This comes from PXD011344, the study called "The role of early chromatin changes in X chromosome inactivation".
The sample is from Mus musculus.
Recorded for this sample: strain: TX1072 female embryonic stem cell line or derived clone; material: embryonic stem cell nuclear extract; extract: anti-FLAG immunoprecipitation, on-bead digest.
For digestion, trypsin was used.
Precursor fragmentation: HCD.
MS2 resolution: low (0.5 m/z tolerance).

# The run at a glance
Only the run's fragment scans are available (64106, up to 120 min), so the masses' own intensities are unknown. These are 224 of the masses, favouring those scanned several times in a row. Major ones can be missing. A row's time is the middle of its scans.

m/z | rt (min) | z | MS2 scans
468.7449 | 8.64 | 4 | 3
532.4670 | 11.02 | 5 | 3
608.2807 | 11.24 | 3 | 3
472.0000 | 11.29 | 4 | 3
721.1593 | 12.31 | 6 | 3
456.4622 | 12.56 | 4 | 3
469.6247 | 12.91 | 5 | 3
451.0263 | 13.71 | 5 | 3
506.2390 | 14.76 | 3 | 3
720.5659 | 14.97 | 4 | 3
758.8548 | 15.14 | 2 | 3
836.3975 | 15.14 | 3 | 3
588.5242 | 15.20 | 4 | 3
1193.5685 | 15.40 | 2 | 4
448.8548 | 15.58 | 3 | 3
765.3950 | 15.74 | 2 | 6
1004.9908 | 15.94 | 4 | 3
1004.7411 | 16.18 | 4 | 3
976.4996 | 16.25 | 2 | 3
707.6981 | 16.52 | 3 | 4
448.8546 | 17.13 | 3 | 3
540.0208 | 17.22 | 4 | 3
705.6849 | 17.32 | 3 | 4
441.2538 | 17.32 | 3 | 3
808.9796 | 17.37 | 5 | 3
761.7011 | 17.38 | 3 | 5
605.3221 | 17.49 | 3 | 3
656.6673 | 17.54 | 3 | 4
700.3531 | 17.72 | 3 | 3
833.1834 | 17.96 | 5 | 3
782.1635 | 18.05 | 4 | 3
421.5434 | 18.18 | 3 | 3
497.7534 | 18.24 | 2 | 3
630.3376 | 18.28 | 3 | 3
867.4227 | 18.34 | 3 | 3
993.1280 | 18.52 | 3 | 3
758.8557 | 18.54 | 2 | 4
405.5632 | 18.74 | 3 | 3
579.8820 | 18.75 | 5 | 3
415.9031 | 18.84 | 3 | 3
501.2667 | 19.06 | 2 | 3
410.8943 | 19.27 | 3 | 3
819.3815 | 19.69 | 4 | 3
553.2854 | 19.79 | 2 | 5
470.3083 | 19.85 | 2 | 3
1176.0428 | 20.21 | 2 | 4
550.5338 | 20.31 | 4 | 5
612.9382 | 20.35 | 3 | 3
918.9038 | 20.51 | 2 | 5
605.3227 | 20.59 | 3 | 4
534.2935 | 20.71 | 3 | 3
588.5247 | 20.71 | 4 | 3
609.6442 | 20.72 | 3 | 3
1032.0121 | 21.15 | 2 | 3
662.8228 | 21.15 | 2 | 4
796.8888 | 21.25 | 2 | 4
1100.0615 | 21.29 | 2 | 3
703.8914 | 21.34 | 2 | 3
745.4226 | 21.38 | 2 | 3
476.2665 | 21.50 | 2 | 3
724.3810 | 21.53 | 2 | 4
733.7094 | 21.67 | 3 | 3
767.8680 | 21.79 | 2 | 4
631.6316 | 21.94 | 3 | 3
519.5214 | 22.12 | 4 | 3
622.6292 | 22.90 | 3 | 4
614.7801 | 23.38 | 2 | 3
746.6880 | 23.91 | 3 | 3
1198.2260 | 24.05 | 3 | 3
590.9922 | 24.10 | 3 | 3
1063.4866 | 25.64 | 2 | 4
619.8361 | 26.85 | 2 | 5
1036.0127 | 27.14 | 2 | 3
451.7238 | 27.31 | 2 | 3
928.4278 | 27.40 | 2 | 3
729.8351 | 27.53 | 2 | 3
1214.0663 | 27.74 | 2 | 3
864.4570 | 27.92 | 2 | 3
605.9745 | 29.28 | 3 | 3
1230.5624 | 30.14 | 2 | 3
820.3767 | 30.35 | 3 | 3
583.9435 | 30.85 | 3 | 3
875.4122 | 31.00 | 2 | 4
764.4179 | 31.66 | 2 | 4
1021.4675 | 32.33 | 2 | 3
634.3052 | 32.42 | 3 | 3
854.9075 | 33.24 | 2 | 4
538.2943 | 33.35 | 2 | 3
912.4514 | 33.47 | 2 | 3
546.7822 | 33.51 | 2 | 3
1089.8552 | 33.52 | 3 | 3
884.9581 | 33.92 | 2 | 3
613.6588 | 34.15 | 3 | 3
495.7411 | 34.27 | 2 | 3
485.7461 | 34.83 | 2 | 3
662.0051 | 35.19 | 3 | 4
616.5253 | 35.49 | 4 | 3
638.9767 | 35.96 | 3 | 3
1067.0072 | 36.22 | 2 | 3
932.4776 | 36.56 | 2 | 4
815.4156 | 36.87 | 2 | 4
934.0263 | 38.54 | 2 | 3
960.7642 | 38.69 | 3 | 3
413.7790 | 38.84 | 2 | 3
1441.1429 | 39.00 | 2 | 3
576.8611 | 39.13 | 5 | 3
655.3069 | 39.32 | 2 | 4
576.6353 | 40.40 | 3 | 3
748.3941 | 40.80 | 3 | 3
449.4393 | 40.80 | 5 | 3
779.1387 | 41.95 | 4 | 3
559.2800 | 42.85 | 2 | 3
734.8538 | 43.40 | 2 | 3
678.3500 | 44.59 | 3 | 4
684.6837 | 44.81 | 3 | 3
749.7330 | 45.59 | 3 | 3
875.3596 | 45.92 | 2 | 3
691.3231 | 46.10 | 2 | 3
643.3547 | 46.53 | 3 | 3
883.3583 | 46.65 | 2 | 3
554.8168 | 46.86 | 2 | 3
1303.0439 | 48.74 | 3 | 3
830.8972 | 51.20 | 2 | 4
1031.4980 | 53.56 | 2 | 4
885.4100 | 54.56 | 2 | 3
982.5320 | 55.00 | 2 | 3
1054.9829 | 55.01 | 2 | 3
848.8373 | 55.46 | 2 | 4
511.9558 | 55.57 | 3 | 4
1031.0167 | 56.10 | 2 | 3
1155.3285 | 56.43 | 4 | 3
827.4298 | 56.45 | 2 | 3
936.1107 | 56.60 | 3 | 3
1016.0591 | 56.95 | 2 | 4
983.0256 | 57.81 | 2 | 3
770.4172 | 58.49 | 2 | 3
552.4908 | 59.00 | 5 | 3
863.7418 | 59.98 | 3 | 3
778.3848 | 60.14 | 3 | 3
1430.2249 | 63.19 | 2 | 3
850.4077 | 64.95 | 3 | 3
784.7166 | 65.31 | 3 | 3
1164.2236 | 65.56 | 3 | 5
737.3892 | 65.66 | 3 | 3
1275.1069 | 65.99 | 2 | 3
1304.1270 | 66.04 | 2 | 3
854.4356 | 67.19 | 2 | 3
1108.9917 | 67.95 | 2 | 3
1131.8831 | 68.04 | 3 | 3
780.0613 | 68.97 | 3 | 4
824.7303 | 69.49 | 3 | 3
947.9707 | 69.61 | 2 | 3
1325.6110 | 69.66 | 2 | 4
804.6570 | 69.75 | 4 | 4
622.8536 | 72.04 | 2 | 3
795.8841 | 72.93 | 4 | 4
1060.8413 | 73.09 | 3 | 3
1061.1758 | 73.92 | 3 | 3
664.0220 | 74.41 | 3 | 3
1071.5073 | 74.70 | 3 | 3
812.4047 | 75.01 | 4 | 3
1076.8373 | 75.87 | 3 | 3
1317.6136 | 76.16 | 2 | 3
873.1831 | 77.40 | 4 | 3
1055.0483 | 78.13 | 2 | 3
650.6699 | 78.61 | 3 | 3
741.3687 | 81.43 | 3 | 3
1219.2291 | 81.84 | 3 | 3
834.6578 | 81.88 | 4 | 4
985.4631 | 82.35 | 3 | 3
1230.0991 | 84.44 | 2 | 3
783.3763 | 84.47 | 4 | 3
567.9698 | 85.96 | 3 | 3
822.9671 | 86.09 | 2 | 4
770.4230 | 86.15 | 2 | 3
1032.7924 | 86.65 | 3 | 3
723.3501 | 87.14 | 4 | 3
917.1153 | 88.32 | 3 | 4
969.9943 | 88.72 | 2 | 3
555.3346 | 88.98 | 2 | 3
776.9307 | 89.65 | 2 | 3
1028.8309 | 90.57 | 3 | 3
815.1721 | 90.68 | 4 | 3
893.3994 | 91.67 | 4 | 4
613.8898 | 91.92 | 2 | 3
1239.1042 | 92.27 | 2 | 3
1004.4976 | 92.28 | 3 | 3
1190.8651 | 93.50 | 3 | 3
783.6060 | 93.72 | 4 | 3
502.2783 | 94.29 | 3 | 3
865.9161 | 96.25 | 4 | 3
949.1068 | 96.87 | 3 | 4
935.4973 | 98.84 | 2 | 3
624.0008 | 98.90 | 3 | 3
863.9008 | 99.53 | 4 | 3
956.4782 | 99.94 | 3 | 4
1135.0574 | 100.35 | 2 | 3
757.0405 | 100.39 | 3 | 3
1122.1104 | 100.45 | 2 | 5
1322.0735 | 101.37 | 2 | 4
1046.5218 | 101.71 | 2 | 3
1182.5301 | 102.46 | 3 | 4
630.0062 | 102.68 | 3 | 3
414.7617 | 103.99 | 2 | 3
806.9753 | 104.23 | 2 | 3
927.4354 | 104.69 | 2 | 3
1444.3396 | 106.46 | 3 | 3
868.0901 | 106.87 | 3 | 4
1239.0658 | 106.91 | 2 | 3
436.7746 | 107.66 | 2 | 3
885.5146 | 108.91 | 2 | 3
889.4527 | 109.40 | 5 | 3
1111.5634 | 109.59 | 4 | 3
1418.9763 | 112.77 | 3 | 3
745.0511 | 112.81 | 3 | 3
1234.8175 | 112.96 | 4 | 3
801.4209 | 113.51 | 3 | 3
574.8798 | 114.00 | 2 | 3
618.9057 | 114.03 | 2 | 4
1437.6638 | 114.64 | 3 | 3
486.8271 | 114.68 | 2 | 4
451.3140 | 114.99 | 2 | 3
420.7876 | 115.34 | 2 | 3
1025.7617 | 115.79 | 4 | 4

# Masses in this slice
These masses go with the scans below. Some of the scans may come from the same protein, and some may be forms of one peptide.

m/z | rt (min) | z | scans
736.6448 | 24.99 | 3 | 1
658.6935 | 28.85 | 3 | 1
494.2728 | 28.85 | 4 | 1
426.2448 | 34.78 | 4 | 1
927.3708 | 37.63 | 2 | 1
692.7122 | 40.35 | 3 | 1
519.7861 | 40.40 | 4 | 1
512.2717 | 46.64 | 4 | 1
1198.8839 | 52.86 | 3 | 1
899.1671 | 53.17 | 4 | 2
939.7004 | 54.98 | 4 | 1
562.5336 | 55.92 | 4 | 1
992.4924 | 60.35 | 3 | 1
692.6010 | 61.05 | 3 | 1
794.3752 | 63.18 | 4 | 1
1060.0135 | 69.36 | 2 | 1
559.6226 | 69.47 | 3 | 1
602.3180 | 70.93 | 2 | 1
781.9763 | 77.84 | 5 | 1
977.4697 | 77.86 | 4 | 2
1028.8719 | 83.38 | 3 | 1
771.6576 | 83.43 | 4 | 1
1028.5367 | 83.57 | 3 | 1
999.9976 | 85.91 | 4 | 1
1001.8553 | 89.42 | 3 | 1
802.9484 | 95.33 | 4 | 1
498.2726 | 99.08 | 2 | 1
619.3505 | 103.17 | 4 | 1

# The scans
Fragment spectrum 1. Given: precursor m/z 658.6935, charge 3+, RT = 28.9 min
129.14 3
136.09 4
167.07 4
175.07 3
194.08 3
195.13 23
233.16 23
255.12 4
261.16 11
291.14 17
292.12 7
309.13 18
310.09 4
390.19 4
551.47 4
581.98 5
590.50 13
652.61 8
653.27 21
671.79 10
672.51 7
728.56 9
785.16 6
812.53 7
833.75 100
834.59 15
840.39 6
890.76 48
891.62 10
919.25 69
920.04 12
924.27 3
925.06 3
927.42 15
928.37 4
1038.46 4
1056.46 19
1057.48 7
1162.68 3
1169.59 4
Candidate: HGNPLLYPNRPSVGTVPR
How sure: secure
Not ruled out: none in contention
Source protein: Disks large homolog 5 (Dlg5, E9Q9R9)
Peak labels: y15^2 833.75, y17^2 919.25, y16^2 890.76, b2 195.13, b3 309.13, b3-H2O 291.14, y11^2 590.50, y12^2 671.79, y13^2 728.56, y8 812.53, y14^2 785.16, y2-NH3 255.12, Imm-Y 136.09, a2 167.07, b10 1162.68, y1 175.07

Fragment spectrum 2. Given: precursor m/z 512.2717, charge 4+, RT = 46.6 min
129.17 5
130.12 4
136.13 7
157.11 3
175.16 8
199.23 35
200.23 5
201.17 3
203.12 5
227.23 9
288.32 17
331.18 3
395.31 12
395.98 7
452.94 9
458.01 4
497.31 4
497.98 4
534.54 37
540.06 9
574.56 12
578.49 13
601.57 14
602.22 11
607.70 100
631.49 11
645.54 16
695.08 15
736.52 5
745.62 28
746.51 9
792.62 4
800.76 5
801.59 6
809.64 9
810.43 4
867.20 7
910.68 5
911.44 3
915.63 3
Candidate: LLSDQTQLKDDVDMLRR
How sure: secure
Not ruled out: none in contention
Source protein: Disks large homolog 5 (Dlg5, E9Q9R9)
Peak labels: y15^3 607.70, a2 199.23, y12^2 745.62, y4^2 288.32, y11^2 695.08, y14^3 578.49, y9^2 574.56, y6^2 395.31, b2 227.23, y7^2 452.94, y13^2 809.64, y13^3 540.06, y1 175.16, y14^2 867.20, y15^2 910.68, y1-H2O 157.11, y2 331.18

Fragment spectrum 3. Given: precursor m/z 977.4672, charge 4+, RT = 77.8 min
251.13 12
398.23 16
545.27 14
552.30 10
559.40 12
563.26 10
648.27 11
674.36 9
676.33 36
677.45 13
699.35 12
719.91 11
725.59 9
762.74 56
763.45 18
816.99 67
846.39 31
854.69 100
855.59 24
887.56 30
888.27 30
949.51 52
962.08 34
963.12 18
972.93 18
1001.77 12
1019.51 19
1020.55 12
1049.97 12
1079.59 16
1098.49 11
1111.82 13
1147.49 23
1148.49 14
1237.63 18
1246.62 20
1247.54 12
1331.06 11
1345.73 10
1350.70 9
Candidate: ASDDWWEGRHNGIDGLIPHQYIVVQDTEDGVVER isolated at M+1
How sure: uncertain
Not ruled out: ASDDWWEGRHN(+0.98)GIDGLIPHQYIVVQDTEDGVVER (outside chance)
Source protein: SLIT-ROBO Rho GTPase-activating protein 2 (Srgap2, Q91Z67), if the peptide is right
Peak labels (best match): b22^3 854.69, b21^3 816.99, b20^3 or b13^2 762.74, b17^2 962.08, b23^3 or y8-NH3 887.56, y10 1147.49, y11 1246.62, y9 1019.51, p-H2O^4 972.93, y10+i 1148.49, y5 559.40, y11+i 1247.54, b26^3 or b18-H2O^2 1001.77, y9+i 1020.55, b23^2 1331.06, b19^3 719.91, y12 1345.73, b9^2 552.30, y6 674.36

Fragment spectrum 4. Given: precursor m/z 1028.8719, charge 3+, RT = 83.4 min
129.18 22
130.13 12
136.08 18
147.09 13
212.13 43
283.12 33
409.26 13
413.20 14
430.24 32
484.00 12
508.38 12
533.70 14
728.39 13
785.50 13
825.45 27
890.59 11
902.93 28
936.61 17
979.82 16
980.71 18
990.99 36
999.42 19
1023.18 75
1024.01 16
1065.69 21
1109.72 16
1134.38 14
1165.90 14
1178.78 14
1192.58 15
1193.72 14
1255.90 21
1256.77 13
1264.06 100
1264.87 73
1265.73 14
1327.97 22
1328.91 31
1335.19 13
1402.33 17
Candidate: NPAFKPVLVVIQAGDDNLMKDMNQNLAK isolated at M+1
How sure: uncertain
Not ruled out: NPAFKPVLVVIQ(+0.98)AGDDNLMKDMNQNLAK (outside chance); NPAFKPVLVVIQAGDDN(+0.98)LMKDMNQNLAK (outside chance)
Source protein: Monofunctional C1-tetrahydrofolate synthase, mitochondrial (Mthfd1l, Q3V3R1), if the peptide is right
Peak labels (best match): y23^2 1264.06, b2 212.13, y27^3 990.99, b3 283.12, b4 430.24, y14^2 825.45, y24^2 1327.97, y1-H2O 129.18, b10 1065.69, b27^3 979.82, y10 1192.58, b11 1178.78, b4-NH3 413.20, b10^2 533.70, y21^2 1165.90, y10+i 1193.72, y1 147.09, b9^2 484.00

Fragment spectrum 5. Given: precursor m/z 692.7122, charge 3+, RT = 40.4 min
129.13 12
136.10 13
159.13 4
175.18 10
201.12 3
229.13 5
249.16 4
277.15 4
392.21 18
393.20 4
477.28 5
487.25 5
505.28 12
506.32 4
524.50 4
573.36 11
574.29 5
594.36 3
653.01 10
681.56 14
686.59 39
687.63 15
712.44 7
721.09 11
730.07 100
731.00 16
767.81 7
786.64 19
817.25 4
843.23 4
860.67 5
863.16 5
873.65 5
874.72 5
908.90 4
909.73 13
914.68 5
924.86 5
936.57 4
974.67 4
Candidate: IDYLLPGPGLTHSPQPSKR
How sure: secure
Not ruled out: none in contention
Source protein: Disks large homolog 5 (Dlg5, E9Q9R9)
Peak labels: y14^2 730.07, p-H2O^3 686.59, y15^2 or b15-H2O^2 786.64, b3 392.21, y13^2 681.56, Imm-Y 136.10, b4 505.28, y14-H2O^2 721.09, y12^2 653.01, y1 175.18, y6 712.44, b2 229.13, a4 477.28, y16^2 843.23, y8 936.57, b4+i 506.32, b3+i 393.20, a2 201.12

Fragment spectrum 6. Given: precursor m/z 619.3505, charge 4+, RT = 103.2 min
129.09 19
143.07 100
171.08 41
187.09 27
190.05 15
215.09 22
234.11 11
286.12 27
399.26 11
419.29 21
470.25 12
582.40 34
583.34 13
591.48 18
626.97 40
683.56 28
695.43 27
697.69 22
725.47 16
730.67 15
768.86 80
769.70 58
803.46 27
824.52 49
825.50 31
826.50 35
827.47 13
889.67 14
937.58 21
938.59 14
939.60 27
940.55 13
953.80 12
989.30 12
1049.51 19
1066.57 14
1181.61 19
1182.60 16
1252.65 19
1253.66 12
Candidate: AVDVLAKEIGLLADEIEIYGKSK
How sure: secure
Not ruled out: none in contention
Source protein: Monofunctional C1-tetrahydrofolate synthase, mitochondrial (Mthfd1l, Q3V3R1)
Peak labels: a2 143.07, y14^2 or y21^3 768.86, y7 824.52, b2 171.08, y11^2 626.97, b8 826.50, y5 582.40, y7+i 825.50, y12^2 683.56, b9 939.60, b3 286.12, y6 695.43, y19^3 697.69, y8 937.58, y4 419.29, y1-H2O 129.09, y11 1252.65, y9-NH3 1049.51, y10 1181.61, y10^2 591.48, y10+i 1182.60, y20^3 730.67, y8+i 938.59, y9 1066.57, y16^2 889.67, b8+i 827.47, b9+i 940.55, y5+i 583.34, y18^2 989.30, y11+i 1253.66, y17^2 953.80, b9^2 or a5 470.25, y2 234.11

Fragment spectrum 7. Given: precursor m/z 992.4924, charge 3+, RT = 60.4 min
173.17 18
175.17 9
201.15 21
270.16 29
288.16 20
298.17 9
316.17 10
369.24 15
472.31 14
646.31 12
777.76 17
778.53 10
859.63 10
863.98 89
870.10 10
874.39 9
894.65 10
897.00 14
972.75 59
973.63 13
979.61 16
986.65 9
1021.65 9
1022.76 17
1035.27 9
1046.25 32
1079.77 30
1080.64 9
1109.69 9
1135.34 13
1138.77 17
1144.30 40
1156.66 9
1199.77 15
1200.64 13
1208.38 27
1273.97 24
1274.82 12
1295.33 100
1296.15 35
Candidate: TVSVPSEGQFPEYPQEGTTKLEVPAER
How sure: probable
Not ruled out: none in contention
Source protein: RAS protein activator like 2 (Rasal2, E9PW37)
Peak labels: y23^2 1295.33, y23^3 863.98, y17^2 972.75, y18^2 1046.25, b3-H2O 270.16, b2 201.15, b3 288.16, a2 173.17, y20^2 or b21^2 1138.77, y14^2 777.76, b4-H2O 369.24, y24^3 897.00, y4 472.31, y15^2 859.63, p-H2O^3 986.65, y1 175.17

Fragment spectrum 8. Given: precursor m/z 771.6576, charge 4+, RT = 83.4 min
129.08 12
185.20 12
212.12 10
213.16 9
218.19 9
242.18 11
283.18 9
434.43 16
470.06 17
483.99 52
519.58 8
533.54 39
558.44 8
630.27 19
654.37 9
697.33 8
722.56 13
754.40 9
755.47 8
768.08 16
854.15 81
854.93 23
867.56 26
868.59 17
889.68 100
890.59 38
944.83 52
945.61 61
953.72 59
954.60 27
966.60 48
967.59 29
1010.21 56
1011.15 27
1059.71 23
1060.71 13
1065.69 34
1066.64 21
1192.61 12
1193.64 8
Candidate: NPAFKPVLVVIQAGDDNLMKDMNQNLAK
How sure: secure
Not ruled out: none in contention
Source protein: Monofunctional C1-tetrahydrofolate synthase, mitochondrial (Mthfd1l, Q3V3R1)
Peak labels: y16^2 889.68, y15^2 854.15, y17^2 953.72, y18^2 1010.21, b9^2 483.99, b9 966.60, b10^2 533.54, b10 1065.69, b9+i 967.59, b8 867.56, y19^2 1059.71, b10+i 1066.64, b8+i 868.59, b8^2 434.43, y13^2 768.08, y1-H2O 129.08, y10 1192.61, b2 212.12, y2 218.19, b3 283.18, b7 754.40, b12^2 654.37, y10+i 1193.64, b5 558.44

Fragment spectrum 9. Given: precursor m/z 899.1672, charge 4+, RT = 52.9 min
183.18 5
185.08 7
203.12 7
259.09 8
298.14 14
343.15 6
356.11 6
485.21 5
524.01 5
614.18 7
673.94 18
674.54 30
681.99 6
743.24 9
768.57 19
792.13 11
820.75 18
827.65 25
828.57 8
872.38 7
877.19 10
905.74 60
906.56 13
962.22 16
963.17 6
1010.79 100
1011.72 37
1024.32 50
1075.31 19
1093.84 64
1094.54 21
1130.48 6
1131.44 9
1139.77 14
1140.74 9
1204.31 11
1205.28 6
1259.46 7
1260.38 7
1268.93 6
Candidate: TTIPEEEEEEEEEPIGVAVEEERFHQQGAPR
How sure: probable
Not ruled out: none in contention
Source protein: Lamin-B1 (Lmnb1, P14733)
Peak labels: y18^2 1010.79, y28^3 1093.84, y16^2 905.74, y14^2 827.65, y19^2 1075.31, y17^2 962.22, b3-H2O 298.14, y20^2 1139.77, y13^2 792.13, y21^2 1204.31, y15^2 877.19, y29^3 1131.44, b2 203.12, b2-H2O 185.08, y22^2 1268.93, y20-H2O^2 1130.48, y3 343.15

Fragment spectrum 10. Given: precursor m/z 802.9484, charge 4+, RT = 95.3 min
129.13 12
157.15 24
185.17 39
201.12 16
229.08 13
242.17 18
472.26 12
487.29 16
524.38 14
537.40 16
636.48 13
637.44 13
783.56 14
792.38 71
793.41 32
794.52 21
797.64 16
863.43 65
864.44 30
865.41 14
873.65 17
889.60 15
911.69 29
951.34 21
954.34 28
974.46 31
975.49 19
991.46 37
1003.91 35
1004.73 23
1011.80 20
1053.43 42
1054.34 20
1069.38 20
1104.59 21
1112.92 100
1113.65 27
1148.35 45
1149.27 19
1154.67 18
Candidate: EVLSLLQEKNPAFKPVLVVIQAGDDNLMK
How sure: probable
Not ruled out: none in contention
Source protein: Monofunctional C1-tetrahydrofolate synthase, mitochondrial (Mthfd1l, Q3V3R1)
Peak labels: y7 792.38, y8 863.43, b19^2 1053.43, y9 991.46, b18^2 1003.91, y7+i 793.41, y9-NH3 974.46, y8+i 864.44, b17^2 954.34, y10 1104.59, y9-NH3+i 975.49, b10 1154.67, a2 201.12, y15-H2O^2 797.64, y4-H2O 487.29, b7 783.56, b5-H2O 524.38, b6-H2O 637.44, b17^3 636.48, b2 229.08, y1-H2O 129.13

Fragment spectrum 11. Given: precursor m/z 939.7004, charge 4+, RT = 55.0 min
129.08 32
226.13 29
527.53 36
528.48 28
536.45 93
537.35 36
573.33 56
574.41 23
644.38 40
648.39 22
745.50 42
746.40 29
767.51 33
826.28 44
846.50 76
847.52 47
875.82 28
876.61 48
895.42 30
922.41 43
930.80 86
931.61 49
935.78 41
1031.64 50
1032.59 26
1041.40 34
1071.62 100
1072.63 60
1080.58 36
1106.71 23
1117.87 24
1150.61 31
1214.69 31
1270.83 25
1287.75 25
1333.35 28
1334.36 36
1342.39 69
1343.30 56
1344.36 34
Candidate: GSLSHSECSTPPRSPLNIDTLSSCSQPQTTASTLPR
How sure: uncertain
Not ruled out: none in contention
Source protein: Disks large homolog 5 (Dlg5, E9Q9R9), if the peptide is right
Peak labels: y10 1071.62, y10^2 536.45, y8 846.50, y10+i 1072.63, y5 573.33, b20-H2O^2 1031.64, y8+i 847.52, y7 745.50, y6 644.38, b17^2 875.82, b25-NH3^2 1270.83, y5+i 574.41

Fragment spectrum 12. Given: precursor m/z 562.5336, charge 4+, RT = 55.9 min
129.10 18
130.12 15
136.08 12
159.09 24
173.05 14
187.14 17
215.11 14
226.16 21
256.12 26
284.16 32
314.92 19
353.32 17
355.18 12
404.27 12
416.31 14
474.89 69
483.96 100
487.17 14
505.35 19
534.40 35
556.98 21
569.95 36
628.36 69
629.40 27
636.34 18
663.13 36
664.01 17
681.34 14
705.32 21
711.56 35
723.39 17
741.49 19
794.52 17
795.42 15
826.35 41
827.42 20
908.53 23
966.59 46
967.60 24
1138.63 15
Candidate: KGSMTMSCPWATPQLPDKLR
How sure: secure
Not ruled out: none in contention
Source protein: Monofunctional C1-tetrahydrofolate synthase, mitochondrial (Mthfd1l, Q3V3R1)
Peak labels: y8^2 483.96, y5 628.36, y12^3 474.89, y8 966.59, b8 826.35, y11^2 663.13, y10^2 569.95, y9^2 534.40, y12^2 711.56, y5+i 629.40, b3-NH3 256.12, y8+i 967.60, Imm-W 159.09, b7-H2O 705.32, b8+i 827.42, y5^2 314.92, b5 505.35, y6 741.49, b6 636.34, b7 723.39, y10 1138.63, b5-H2O 487.17, y3 416.31, b4 404.27

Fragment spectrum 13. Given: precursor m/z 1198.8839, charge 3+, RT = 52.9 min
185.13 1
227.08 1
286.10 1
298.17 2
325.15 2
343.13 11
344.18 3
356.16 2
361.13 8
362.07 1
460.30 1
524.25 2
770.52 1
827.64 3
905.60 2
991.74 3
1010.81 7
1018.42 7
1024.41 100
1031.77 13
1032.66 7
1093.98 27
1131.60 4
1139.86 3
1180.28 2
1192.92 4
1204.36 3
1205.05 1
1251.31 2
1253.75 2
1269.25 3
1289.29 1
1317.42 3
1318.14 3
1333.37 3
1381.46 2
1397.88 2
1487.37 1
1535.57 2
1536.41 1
Candidate: TTIPEEEEEEEEEPIGVAVEEERFHQ(+0.98)QGAPR
How sure: outside chance
Not ruled out: TTIPEEEEEEEEEPIGVAVEEERFHQQ(+0.98)GAPR (outside chance)
The doubt is over which residue is modified.
Source protein: Lamin-B1 (Lmnb1, P14733), if the peptide is right
Peak labels (best match): y28^3 1093.98, y3 343.13, y26^3 1018.42, p-H2O^3 1192.92, y20^2 1139.86, y22^2 1269.25

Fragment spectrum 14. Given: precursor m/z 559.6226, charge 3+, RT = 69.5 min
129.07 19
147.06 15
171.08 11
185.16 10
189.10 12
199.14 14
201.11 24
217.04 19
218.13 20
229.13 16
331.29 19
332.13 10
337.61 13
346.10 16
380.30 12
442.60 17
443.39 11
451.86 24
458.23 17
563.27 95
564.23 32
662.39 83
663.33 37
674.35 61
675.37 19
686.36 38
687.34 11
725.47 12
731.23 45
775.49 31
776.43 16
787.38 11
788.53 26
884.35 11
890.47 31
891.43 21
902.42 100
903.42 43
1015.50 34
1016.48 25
Candidate: TDTRAEIDLVCELAK
How sure: secure
Not ruled out: none in contention
Source protein: Monofunctional C1-tetrahydrofolate synthase, mitochondrial (Mthfd1l, Q3V3R1)
Peak labels: b8 902.42, y5 563.27, y6 662.39, b6 674.35, y13^2 731.23, b8+i 903.42, y6+i 663.33, b9 1015.50, y5+i 564.23, y7 775.49, y8 890.47, y14^2 788.53, b9+i 1016.48, b8^2 451.86, y2-NH3 201.11, y8+i 891.43, y2 218.13, b6+i 675.37, y3 331.29, b2 217.04, y1-H2O 129.07, y7+i 776.43, y1 147.06, b2-H2O 199.14, b6^2 337.61, a2 189.10, b7 787.38

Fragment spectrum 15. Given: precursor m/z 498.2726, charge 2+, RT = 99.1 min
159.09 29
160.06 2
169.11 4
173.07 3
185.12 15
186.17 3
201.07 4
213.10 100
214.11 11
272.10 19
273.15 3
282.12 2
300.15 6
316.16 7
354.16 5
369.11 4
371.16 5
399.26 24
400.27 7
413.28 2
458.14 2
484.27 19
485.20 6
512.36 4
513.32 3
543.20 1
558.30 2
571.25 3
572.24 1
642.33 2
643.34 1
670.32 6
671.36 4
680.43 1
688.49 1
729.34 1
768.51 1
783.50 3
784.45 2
Candidate: VLWIPACPP
How sure: secure
Not ruled out: none in contention
Source protein: Disks large homolog 5 (Dlg5, E9Q9R9)
Peak labels: y2 or b2 213.10, Imm-W 159.09, b3 399.26, y5 484.27, a2 185.12, y3 316.16, b3+i 400.27, y5+i 485.20, b4 512.36, b6 680.43

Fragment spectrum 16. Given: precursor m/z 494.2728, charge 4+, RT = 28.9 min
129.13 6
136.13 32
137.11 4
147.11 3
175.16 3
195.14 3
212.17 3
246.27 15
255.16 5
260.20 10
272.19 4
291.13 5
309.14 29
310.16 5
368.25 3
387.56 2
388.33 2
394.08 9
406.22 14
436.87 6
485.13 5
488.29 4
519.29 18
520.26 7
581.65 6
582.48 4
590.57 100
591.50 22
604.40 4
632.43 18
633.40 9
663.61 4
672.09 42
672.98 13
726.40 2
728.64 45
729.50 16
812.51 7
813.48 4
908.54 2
Same neutral mass as scan 1, in a different charge state and at about the same time. Recurring here: that scan's b2, b3, y1, y8, y11^2, y12^2 and y13^2.
Candidate: HGNPLLYPNRPSVGTVPR
How sure: secure
Not ruled out: none in contention
Source protein: Disks large homolog 5 (Dlg5, E9Q9R9)
Peak labels: y11^2 590.57, y13^2 728.64, y12^2 672.09, Imm-Y 136.13, b3 309.14, b5 519.29, b6 632.43, b4 406.22, b5^2 260.20, y11^3 394.08, b6+i 633.40, y8 812.51, b5+i 520.26, b3-H2O 291.13, y2-NH3 255.16, y2 272.19, a6 604.40, y8+i 813.48, b2 195.14, y1 175.16

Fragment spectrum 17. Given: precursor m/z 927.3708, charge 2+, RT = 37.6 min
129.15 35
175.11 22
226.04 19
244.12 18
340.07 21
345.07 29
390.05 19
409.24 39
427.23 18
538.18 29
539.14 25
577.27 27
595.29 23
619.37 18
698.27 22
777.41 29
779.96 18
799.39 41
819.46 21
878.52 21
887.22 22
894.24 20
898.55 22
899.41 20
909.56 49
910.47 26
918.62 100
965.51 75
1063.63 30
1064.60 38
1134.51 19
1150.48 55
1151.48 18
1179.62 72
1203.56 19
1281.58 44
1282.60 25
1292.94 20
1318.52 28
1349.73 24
Candidate: QNNSEMSTYTCGEFDK
How sure: secure
Not ruled out: none in contention
Source protein: a variant or close relative of Reduced expression 2 (Rex2, A2AWF2)
Peak labels: p-H2O^2 918.62, y10 1150.48, y11 1281.58, y7 799.39, y3 409.24, y1-H2O 129.15, y9 1063.63, y4 538.18, y5-H2O 577.27, y11+i 1282.60, y5 595.29, y6 698.27, b3-NH3 340.07, b2-NH3 226.04, y2-H2O 244.12, y10+i 1151.48, b4-NH3 427.23

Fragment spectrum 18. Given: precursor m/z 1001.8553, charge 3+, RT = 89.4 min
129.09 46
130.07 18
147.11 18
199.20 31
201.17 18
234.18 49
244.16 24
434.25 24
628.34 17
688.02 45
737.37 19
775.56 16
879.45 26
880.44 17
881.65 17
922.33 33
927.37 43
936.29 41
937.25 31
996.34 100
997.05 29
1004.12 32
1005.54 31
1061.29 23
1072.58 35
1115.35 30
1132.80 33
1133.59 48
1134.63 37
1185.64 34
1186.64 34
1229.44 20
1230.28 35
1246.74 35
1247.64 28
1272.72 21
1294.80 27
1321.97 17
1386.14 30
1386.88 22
Candidate: LIMSERDQVISELDKLQTEVELAESK
How sure: probable
Not ruled out: none in contention
Source protein: Disks large homolog 5 (Dlg5, E9Q9R9)
Peak labels: y2 234.18, y10 1133.59, y1-H2O 129.09, y12^2 688.02, b16^2 936.29, y10+i 1134.63, b9 1072.58, y11 1246.74, b10 1185.64, y9 1005.54, a2 199.20, b19^2 1115.35, b24^2 1386.14, y11+i 1247.64, b15^2 879.45, y4 434.25, b11 1272.72, b21^2 1229.44, y1 147.11, y7 775.56

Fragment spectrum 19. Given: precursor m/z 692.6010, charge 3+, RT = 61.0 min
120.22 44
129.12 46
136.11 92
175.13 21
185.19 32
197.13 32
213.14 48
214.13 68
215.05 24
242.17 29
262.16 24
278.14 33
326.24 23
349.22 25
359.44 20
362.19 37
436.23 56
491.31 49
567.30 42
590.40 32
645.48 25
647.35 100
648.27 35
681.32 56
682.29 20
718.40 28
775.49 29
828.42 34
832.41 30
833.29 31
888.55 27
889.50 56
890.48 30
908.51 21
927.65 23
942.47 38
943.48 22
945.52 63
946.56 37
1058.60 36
Candidate: GGYMDDGGYSMNFNMSSSR
How sure: secure
Not ruled out: none in contention
Source protein: RNA binding motif protein, X-linked-like-1 (Rbmxl1, Q91VM5)
Peak labels: Imm-Y 136.11, y6 681.32, y4 436.23, Imm-F 120.22, y5 567.30, y8 942.47, y7 828.42, b3 278.14, y3 349.22, y2 262.16, y8+i 943.48, y1 175.13, y6+i 682.29

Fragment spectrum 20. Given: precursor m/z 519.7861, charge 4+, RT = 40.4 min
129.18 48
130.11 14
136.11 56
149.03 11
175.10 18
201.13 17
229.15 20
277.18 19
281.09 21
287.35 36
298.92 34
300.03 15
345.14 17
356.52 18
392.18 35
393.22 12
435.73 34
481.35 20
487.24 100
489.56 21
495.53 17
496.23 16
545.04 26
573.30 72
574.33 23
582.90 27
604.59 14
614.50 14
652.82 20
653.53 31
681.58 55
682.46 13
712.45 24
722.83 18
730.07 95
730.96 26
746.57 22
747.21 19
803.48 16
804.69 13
The same neutral mass as scan 5, in a different charge state and at about the same time. Shared peaks include that scan's b2, b3, y1, y6, y12^2, y13^2 and y14^2.
Candidate: IDYLLPGPGLTHSPQPSKR
How sure: secure
Not ruled out: none in contention
Source protein: Disks large homolog 5 (Dlg5, E9Q9R9)
Peak labels: y14^2 730.07, Imm-Y 136.11, y13^2 681.58, b3 392.18, y12^3 435.73, y6 712.45, b2 229.15, y12^2 652.82, y1 175.10, a2 201.13, y11^2 604.59, b3+i 393.22

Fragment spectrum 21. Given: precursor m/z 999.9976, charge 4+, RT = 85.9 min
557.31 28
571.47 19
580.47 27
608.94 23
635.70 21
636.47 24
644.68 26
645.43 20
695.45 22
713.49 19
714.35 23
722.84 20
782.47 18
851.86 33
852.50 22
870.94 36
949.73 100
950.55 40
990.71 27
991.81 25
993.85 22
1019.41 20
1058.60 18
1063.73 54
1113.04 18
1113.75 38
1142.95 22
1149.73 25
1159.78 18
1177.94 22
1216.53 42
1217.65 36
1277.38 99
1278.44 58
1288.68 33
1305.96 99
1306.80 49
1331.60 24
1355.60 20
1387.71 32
Candidate: SQRPLLSFETEVGPCGAVEVPLDKIDPEGSNSGGTWPK
How sure: probable
Not ruled out: none in contention
Source protein: Disks large homolog 5 (Dlg5, E9Q9R9)
Peak labels: y18^2 949.73, y25^2 or b24^2 1277.38, y26^2 1305.96, y20^2 1063.73, y12 1216.53, y26^3 870.94, y12+i 1217.65, b11 1288.68, b12 1387.71, b10^2 580.47, y13 1331.60, y7-H2O 714.35, y12^2 608.94, b6 695.45, y14^2 or b13^2 722.84, y27^2 1355.60, y6 645.43, y21^2 1113.04, b9 1058.60, b7 782.47

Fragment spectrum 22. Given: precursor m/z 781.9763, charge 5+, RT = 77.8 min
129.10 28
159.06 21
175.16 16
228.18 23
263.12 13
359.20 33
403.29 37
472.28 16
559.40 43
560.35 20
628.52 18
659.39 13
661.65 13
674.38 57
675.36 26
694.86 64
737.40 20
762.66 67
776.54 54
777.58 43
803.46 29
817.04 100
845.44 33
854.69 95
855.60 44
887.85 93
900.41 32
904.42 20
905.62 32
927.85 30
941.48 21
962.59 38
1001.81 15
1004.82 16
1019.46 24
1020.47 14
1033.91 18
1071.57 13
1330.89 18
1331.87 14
Candidate: ASDDWWEGRHNGIDGLIPHQYIVVQDTEDGVVER
How sure: probable
Not ruled out: none in contention
Source protein: SLIT-ROBO Rho GTPase-activating protein 2 (Srgap2, Q91Z67)
Peak labels: b21^3 817.04, b22^3 854.69, b23^3 887.85, b20^3 or b13^2 762.66, y6 674.38, y5 559.40, y3 403.29, b16^2 905.62, y7 803.46, y6+i 675.36, y9 1019.46, y8 904.42, y5+i 560.35, y19^3 737.40, b23^2 1330.89, y1 175.16, b26^3 or b18-H2O^2 1001.81, y9+i 1020.47

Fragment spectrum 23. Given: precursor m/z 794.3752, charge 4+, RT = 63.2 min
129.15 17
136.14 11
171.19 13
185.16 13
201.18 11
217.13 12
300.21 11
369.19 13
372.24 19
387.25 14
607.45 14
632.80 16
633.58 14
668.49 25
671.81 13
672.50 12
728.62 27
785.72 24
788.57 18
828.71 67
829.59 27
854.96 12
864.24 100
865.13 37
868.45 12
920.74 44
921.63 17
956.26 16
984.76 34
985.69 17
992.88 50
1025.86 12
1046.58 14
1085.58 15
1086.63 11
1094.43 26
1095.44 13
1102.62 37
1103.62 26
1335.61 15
Candidate: SEDSTKDDTDLGALAAEIEGAGAAKEQEPQK
How sure: probable
Not ruled out: none in contention
Source protein: Eukaryotic translation initiation factor 5B (Eif5b, Q05D44)
Peak labels: y17^2 864.24, y16^2 828.71, y18^2 920.74, y20^2 984.76, y14^2 728.62, b10 1094.43, b13^2 668.49, y3 372.24, y1-H2O 129.15, b12^2 632.80, y19^2 956.26, b13 1335.61, y10 1085.58, y12^2 607.45, b10+i 1095.44, y13^2 671.81, y7-H2O 868.45, y17-H2O^2 854.96, b2 217.13, y10+i 1086.63

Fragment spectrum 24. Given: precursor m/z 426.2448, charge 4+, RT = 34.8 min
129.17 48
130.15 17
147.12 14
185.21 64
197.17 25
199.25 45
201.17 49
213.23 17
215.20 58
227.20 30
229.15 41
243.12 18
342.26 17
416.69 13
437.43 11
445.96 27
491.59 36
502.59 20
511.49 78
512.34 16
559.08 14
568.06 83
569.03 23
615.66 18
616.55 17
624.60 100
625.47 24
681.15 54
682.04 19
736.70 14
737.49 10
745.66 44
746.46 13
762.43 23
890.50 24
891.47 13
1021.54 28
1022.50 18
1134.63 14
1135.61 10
Candidate: IVEILLMKDRETNK
How sure: secure
Not ruled out: none in contention
Source protein: RNA binding motif protein, X-linked-like-1 (Rbmxl1, Q91VM5)
Peak labels: y10^2 624.60, y9^2 568.06, y8^2 511.49, a2 185.21, y11^2 681.15, y1-H2O 129.17, y12^2 745.66, y4 or y12-H2O^3 491.59, y8 1021.54, y7^2 445.96, y7 890.50, y6 762.43, y2-H2O 243.12, y8+i 1022.50, b3 342.26, b2 213.23, y9 1134.63, y1 147.12, y10^3 416.69, y7+i 891.47, y9+i 1135.61

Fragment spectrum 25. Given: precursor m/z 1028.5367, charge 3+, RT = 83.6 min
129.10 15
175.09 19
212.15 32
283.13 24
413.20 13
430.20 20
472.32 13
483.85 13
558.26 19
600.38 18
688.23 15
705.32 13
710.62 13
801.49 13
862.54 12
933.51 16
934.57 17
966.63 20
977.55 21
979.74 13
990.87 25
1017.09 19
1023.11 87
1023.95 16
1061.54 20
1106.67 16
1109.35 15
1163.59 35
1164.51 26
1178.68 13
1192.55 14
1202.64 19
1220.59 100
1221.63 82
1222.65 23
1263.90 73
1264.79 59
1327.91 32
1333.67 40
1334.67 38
The same neutral mass as scan 8, in a different charge state and at about the same time. Recurring here: that scan's b2, b3, b5, b9, b9^2 and y10.
Candidate: NPAFKPVLVVIQAGDDNLMKDMNQNLAK
How sure: probable
Not ruled out: none in contention
Source protein: Monofunctional C1-tetrahydrofolate synthase, mitochondrial (Mthfd1l, Q3V3R1)
Peak labels: y23^2 1263.90, y24^2 1327.91, b2 212.15, y27^3 990.87, b3 283.13, b9 966.63, y9 1061.54, b4 430.20, b5 558.26, y25^3 934.57, y8 933.51, y1-H2O 129.10, y20^2 1109.35, y10 1192.55, b9^2 483.85, b4-NH3 413.20, b11 1178.68, y12^2 710.62

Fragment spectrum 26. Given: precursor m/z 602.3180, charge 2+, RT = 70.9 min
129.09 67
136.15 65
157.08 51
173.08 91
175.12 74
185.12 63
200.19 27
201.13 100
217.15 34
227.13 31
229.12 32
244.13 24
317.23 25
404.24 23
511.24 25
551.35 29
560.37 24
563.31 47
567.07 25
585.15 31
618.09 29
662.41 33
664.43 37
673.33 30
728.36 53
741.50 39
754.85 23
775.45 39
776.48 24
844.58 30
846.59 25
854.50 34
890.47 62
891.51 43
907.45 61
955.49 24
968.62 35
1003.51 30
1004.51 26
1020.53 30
Relative to scan 14, the neutral mass is about 473.22 Da lighter. The peaks in common include that scan's y5, y6, y7 and y8. Moved by the same mass: that scan's b6 to 201.13 (b2 here).
Candidate: AEIDLVCELAK
How sure: secure
Not ruled out: none in contention
Source protein: Monofunctional C1-tetrahydrofolate synthase, mitochondrial (Mthfd1l, Q3V3R1)
Peak labels: b2 201.13, a2 173.08, y1-H2O 129.09, y8 890.47, y5 563.31, y8+i 891.51, y7 775.45, y6 662.41, y9 1003.51, y2-H2O 200.19, y10^2 567.07, y7+i 776.48

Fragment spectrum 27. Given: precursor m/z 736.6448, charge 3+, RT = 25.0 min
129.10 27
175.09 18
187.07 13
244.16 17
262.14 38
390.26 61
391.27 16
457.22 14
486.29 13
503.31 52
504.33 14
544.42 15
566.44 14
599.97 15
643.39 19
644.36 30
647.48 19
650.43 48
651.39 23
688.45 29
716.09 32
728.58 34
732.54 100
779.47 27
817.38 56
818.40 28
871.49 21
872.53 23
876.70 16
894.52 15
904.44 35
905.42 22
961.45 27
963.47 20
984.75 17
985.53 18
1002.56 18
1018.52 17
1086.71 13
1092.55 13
Candidate: SRVNSSGESGGES(+79.97)DEFLQSR
How sure: secure
Not ruled out: none in contention
Source protein: Eukaryotic translation initiation factor 5B (Eif5b, Q05D44)
Peak labels: y3 390.26, b8 817.38, y4 503.31, y5 650.43, y2 262.14, b9 904.44, b7 688.45, b8+i 818.40, b10 961.45, y6 779.47, y5+i 651.39, b9+i 905.42, y8-H3PO4 963.47, y12-H3PO4^2 647.48, y1 175.09, b2 244.16, b11 1018.52, y3+i 391.27, y16^2 876.70, y7 894.52, b5 544.42, y4+i 504.33, b4 457.22, y4-NH3 486.29, y9-H3PO4 1092.55

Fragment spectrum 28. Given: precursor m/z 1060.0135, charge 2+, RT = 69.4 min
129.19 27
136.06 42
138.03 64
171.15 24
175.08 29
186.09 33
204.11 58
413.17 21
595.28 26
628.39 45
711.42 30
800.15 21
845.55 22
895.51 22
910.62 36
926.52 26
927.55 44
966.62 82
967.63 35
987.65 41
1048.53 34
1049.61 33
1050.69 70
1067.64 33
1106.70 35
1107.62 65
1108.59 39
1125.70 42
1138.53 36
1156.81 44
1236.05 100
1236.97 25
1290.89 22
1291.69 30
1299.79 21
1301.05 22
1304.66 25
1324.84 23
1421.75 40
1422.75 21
Against scan 12, the neutral mass is about 128.09 Da lighter. Shared peaks include scan 12's y5, y8, y10 and y12^2. Shifted by that mass: scan 12's b7 to 595.28 (b6 here).
Candidate: GSMTMSCPWATPQLPDKLR
How sure: secure
Not ruled out: none in contention
Source protein: Monofunctional C1-tetrahydrofolate synthase, mitochondrial (Mthfd1l, Q3V3R1)
Peak labels: y8 966.62, p-H2O^2 1050.69, y5 628.39, y12 1421.75, y10 1138.53, y8+i 967.63, y9 1067.64, y12^2 711.42, y1 175.08, b6 595.28, y11 1324.84, y12+i 1422.75

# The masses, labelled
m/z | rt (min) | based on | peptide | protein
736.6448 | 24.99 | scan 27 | SRVNSSGESGGES(+79.97)DEFLQSR | Eif5b
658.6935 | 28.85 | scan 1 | HGNPLLYPNRPSVGTVPR | Dlg5
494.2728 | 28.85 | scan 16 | HGNPLLYPNRPSVGTVPR | Dlg5
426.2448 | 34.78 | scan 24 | IVEILLMKDRETNK | Rbmxl1
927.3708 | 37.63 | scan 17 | QNNSEMSTYTCGEFDK | a variant or close relative of Rex2
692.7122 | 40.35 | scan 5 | IDYLLPGPGLTHSPQPSKR | Dlg5
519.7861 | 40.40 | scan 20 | IDYLLPGPGLTHSPQPSKR | Dlg5
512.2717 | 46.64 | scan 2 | LLSDQTQLKDDVDMLRR | Dlg5
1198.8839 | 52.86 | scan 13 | TTIPEEEEEEEEEPIGVAVEEERFHQ(+0.98)QGAPR (only a guess) | Lmnb1, if the peptide is right
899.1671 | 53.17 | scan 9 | TTIPEEEEEEEEEPIGVAVEEERFHQQGAPR | Lmnb1
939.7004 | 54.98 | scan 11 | GSLSHSECSTPPRSPLNIDTLSSCSQPQTTASTLPR (uncertain) | Dlg5, if the peptide is right
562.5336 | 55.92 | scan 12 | KGSMTMSCPWATPQLPDKLR | Mthfd1l
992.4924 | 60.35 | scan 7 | TVSVPSEGQFPEYPQEGTTKLEVPAER | Rasal2
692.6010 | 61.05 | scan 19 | GGYMDDGGYSMNFNMSSSR | Rbmxl1
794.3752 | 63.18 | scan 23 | SEDSTKDDTDLGALAAEIEGAGAAKEQEPQK | Eif5b
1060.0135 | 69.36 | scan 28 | GSMTMSCPWATPQLPDKLR | Mthfd1l
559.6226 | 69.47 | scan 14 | TDTRAEIDLVCELAK | Mthfd1l
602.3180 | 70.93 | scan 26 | AEIDLVCELAK | Mthfd1l
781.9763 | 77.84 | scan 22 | ASDDWWEGRHNGIDGLIPHQYIVVQDTEDGVVER | Srgap2
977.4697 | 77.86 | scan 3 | ASDDWWEGRHNGIDGLIPHQYIVVQDTEDGVVER isolated at M+1 (uncertain) | Srgap2, if the peptide is right
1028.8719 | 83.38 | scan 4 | NPAFKPVLVVIQAGDDNLMKDMNQNLAK isolated at M+1 (only a guess) | Mthfd1l, if the peptide is right
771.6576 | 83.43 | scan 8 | NPAFKPVLVVIQAGDDNLMKDMNQNLAK | Mthfd1l
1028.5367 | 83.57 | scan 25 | NPAFKPVLVVIQAGDDNLMKDMNQNLAK | Mthfd1l
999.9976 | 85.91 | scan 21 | SQRPLLSFETEVGPCGAVEVPLDKIDPEGSNSGGTWPK | Dlg5
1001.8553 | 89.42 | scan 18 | LIMSERDQVISELDKLQTEVELAESK | Dlg5
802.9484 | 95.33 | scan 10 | EVLSLLQEKNPAFKPVLVVIQAGDDNLMK | Mthfd1l
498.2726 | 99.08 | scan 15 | VLWIPACPP | Dlg5
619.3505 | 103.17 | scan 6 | AVDVLAKEIGLLADEIEIYGKSK | Mthfd1l

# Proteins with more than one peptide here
- Scans 1, 2, 5, 15, 16, 18, 20 and 21: 6 peptides of Disks large homolog 5 (Dlg5, E9Q9R9). These scans cover residues 233-249, 434-459, 912-949, 988-1006, 1163-1180 and 1913-1921 of its 1921 residues. Scan 11 may belong here too.
- Scans 6, 8, 10, 12, 14, 25, 26 and 28: 7 peptides of Monofunctional C1-tetrahydrofolate synthase, mitochondrial (Mthfd1l, Q3V3R1). These scans cover residues 83-119, 242-261, 372-394 and 803-817 of its 977 residues. Scan 4 may belong here too.
- Scans 19 and 24: 2 peptides of RNA binding motif protein, X-linked-like-1 (Rbmxl1, Q91VM5). These scans cover residues 34-47 and 123-141 of its 388 residues.
- Scans 23 and 27: 2 peptides of Eukaryotic translation initiation factor 5B (Eif5b, Q05D44). These scans cover residues 9-39 and 179-198 of its 1216 residues.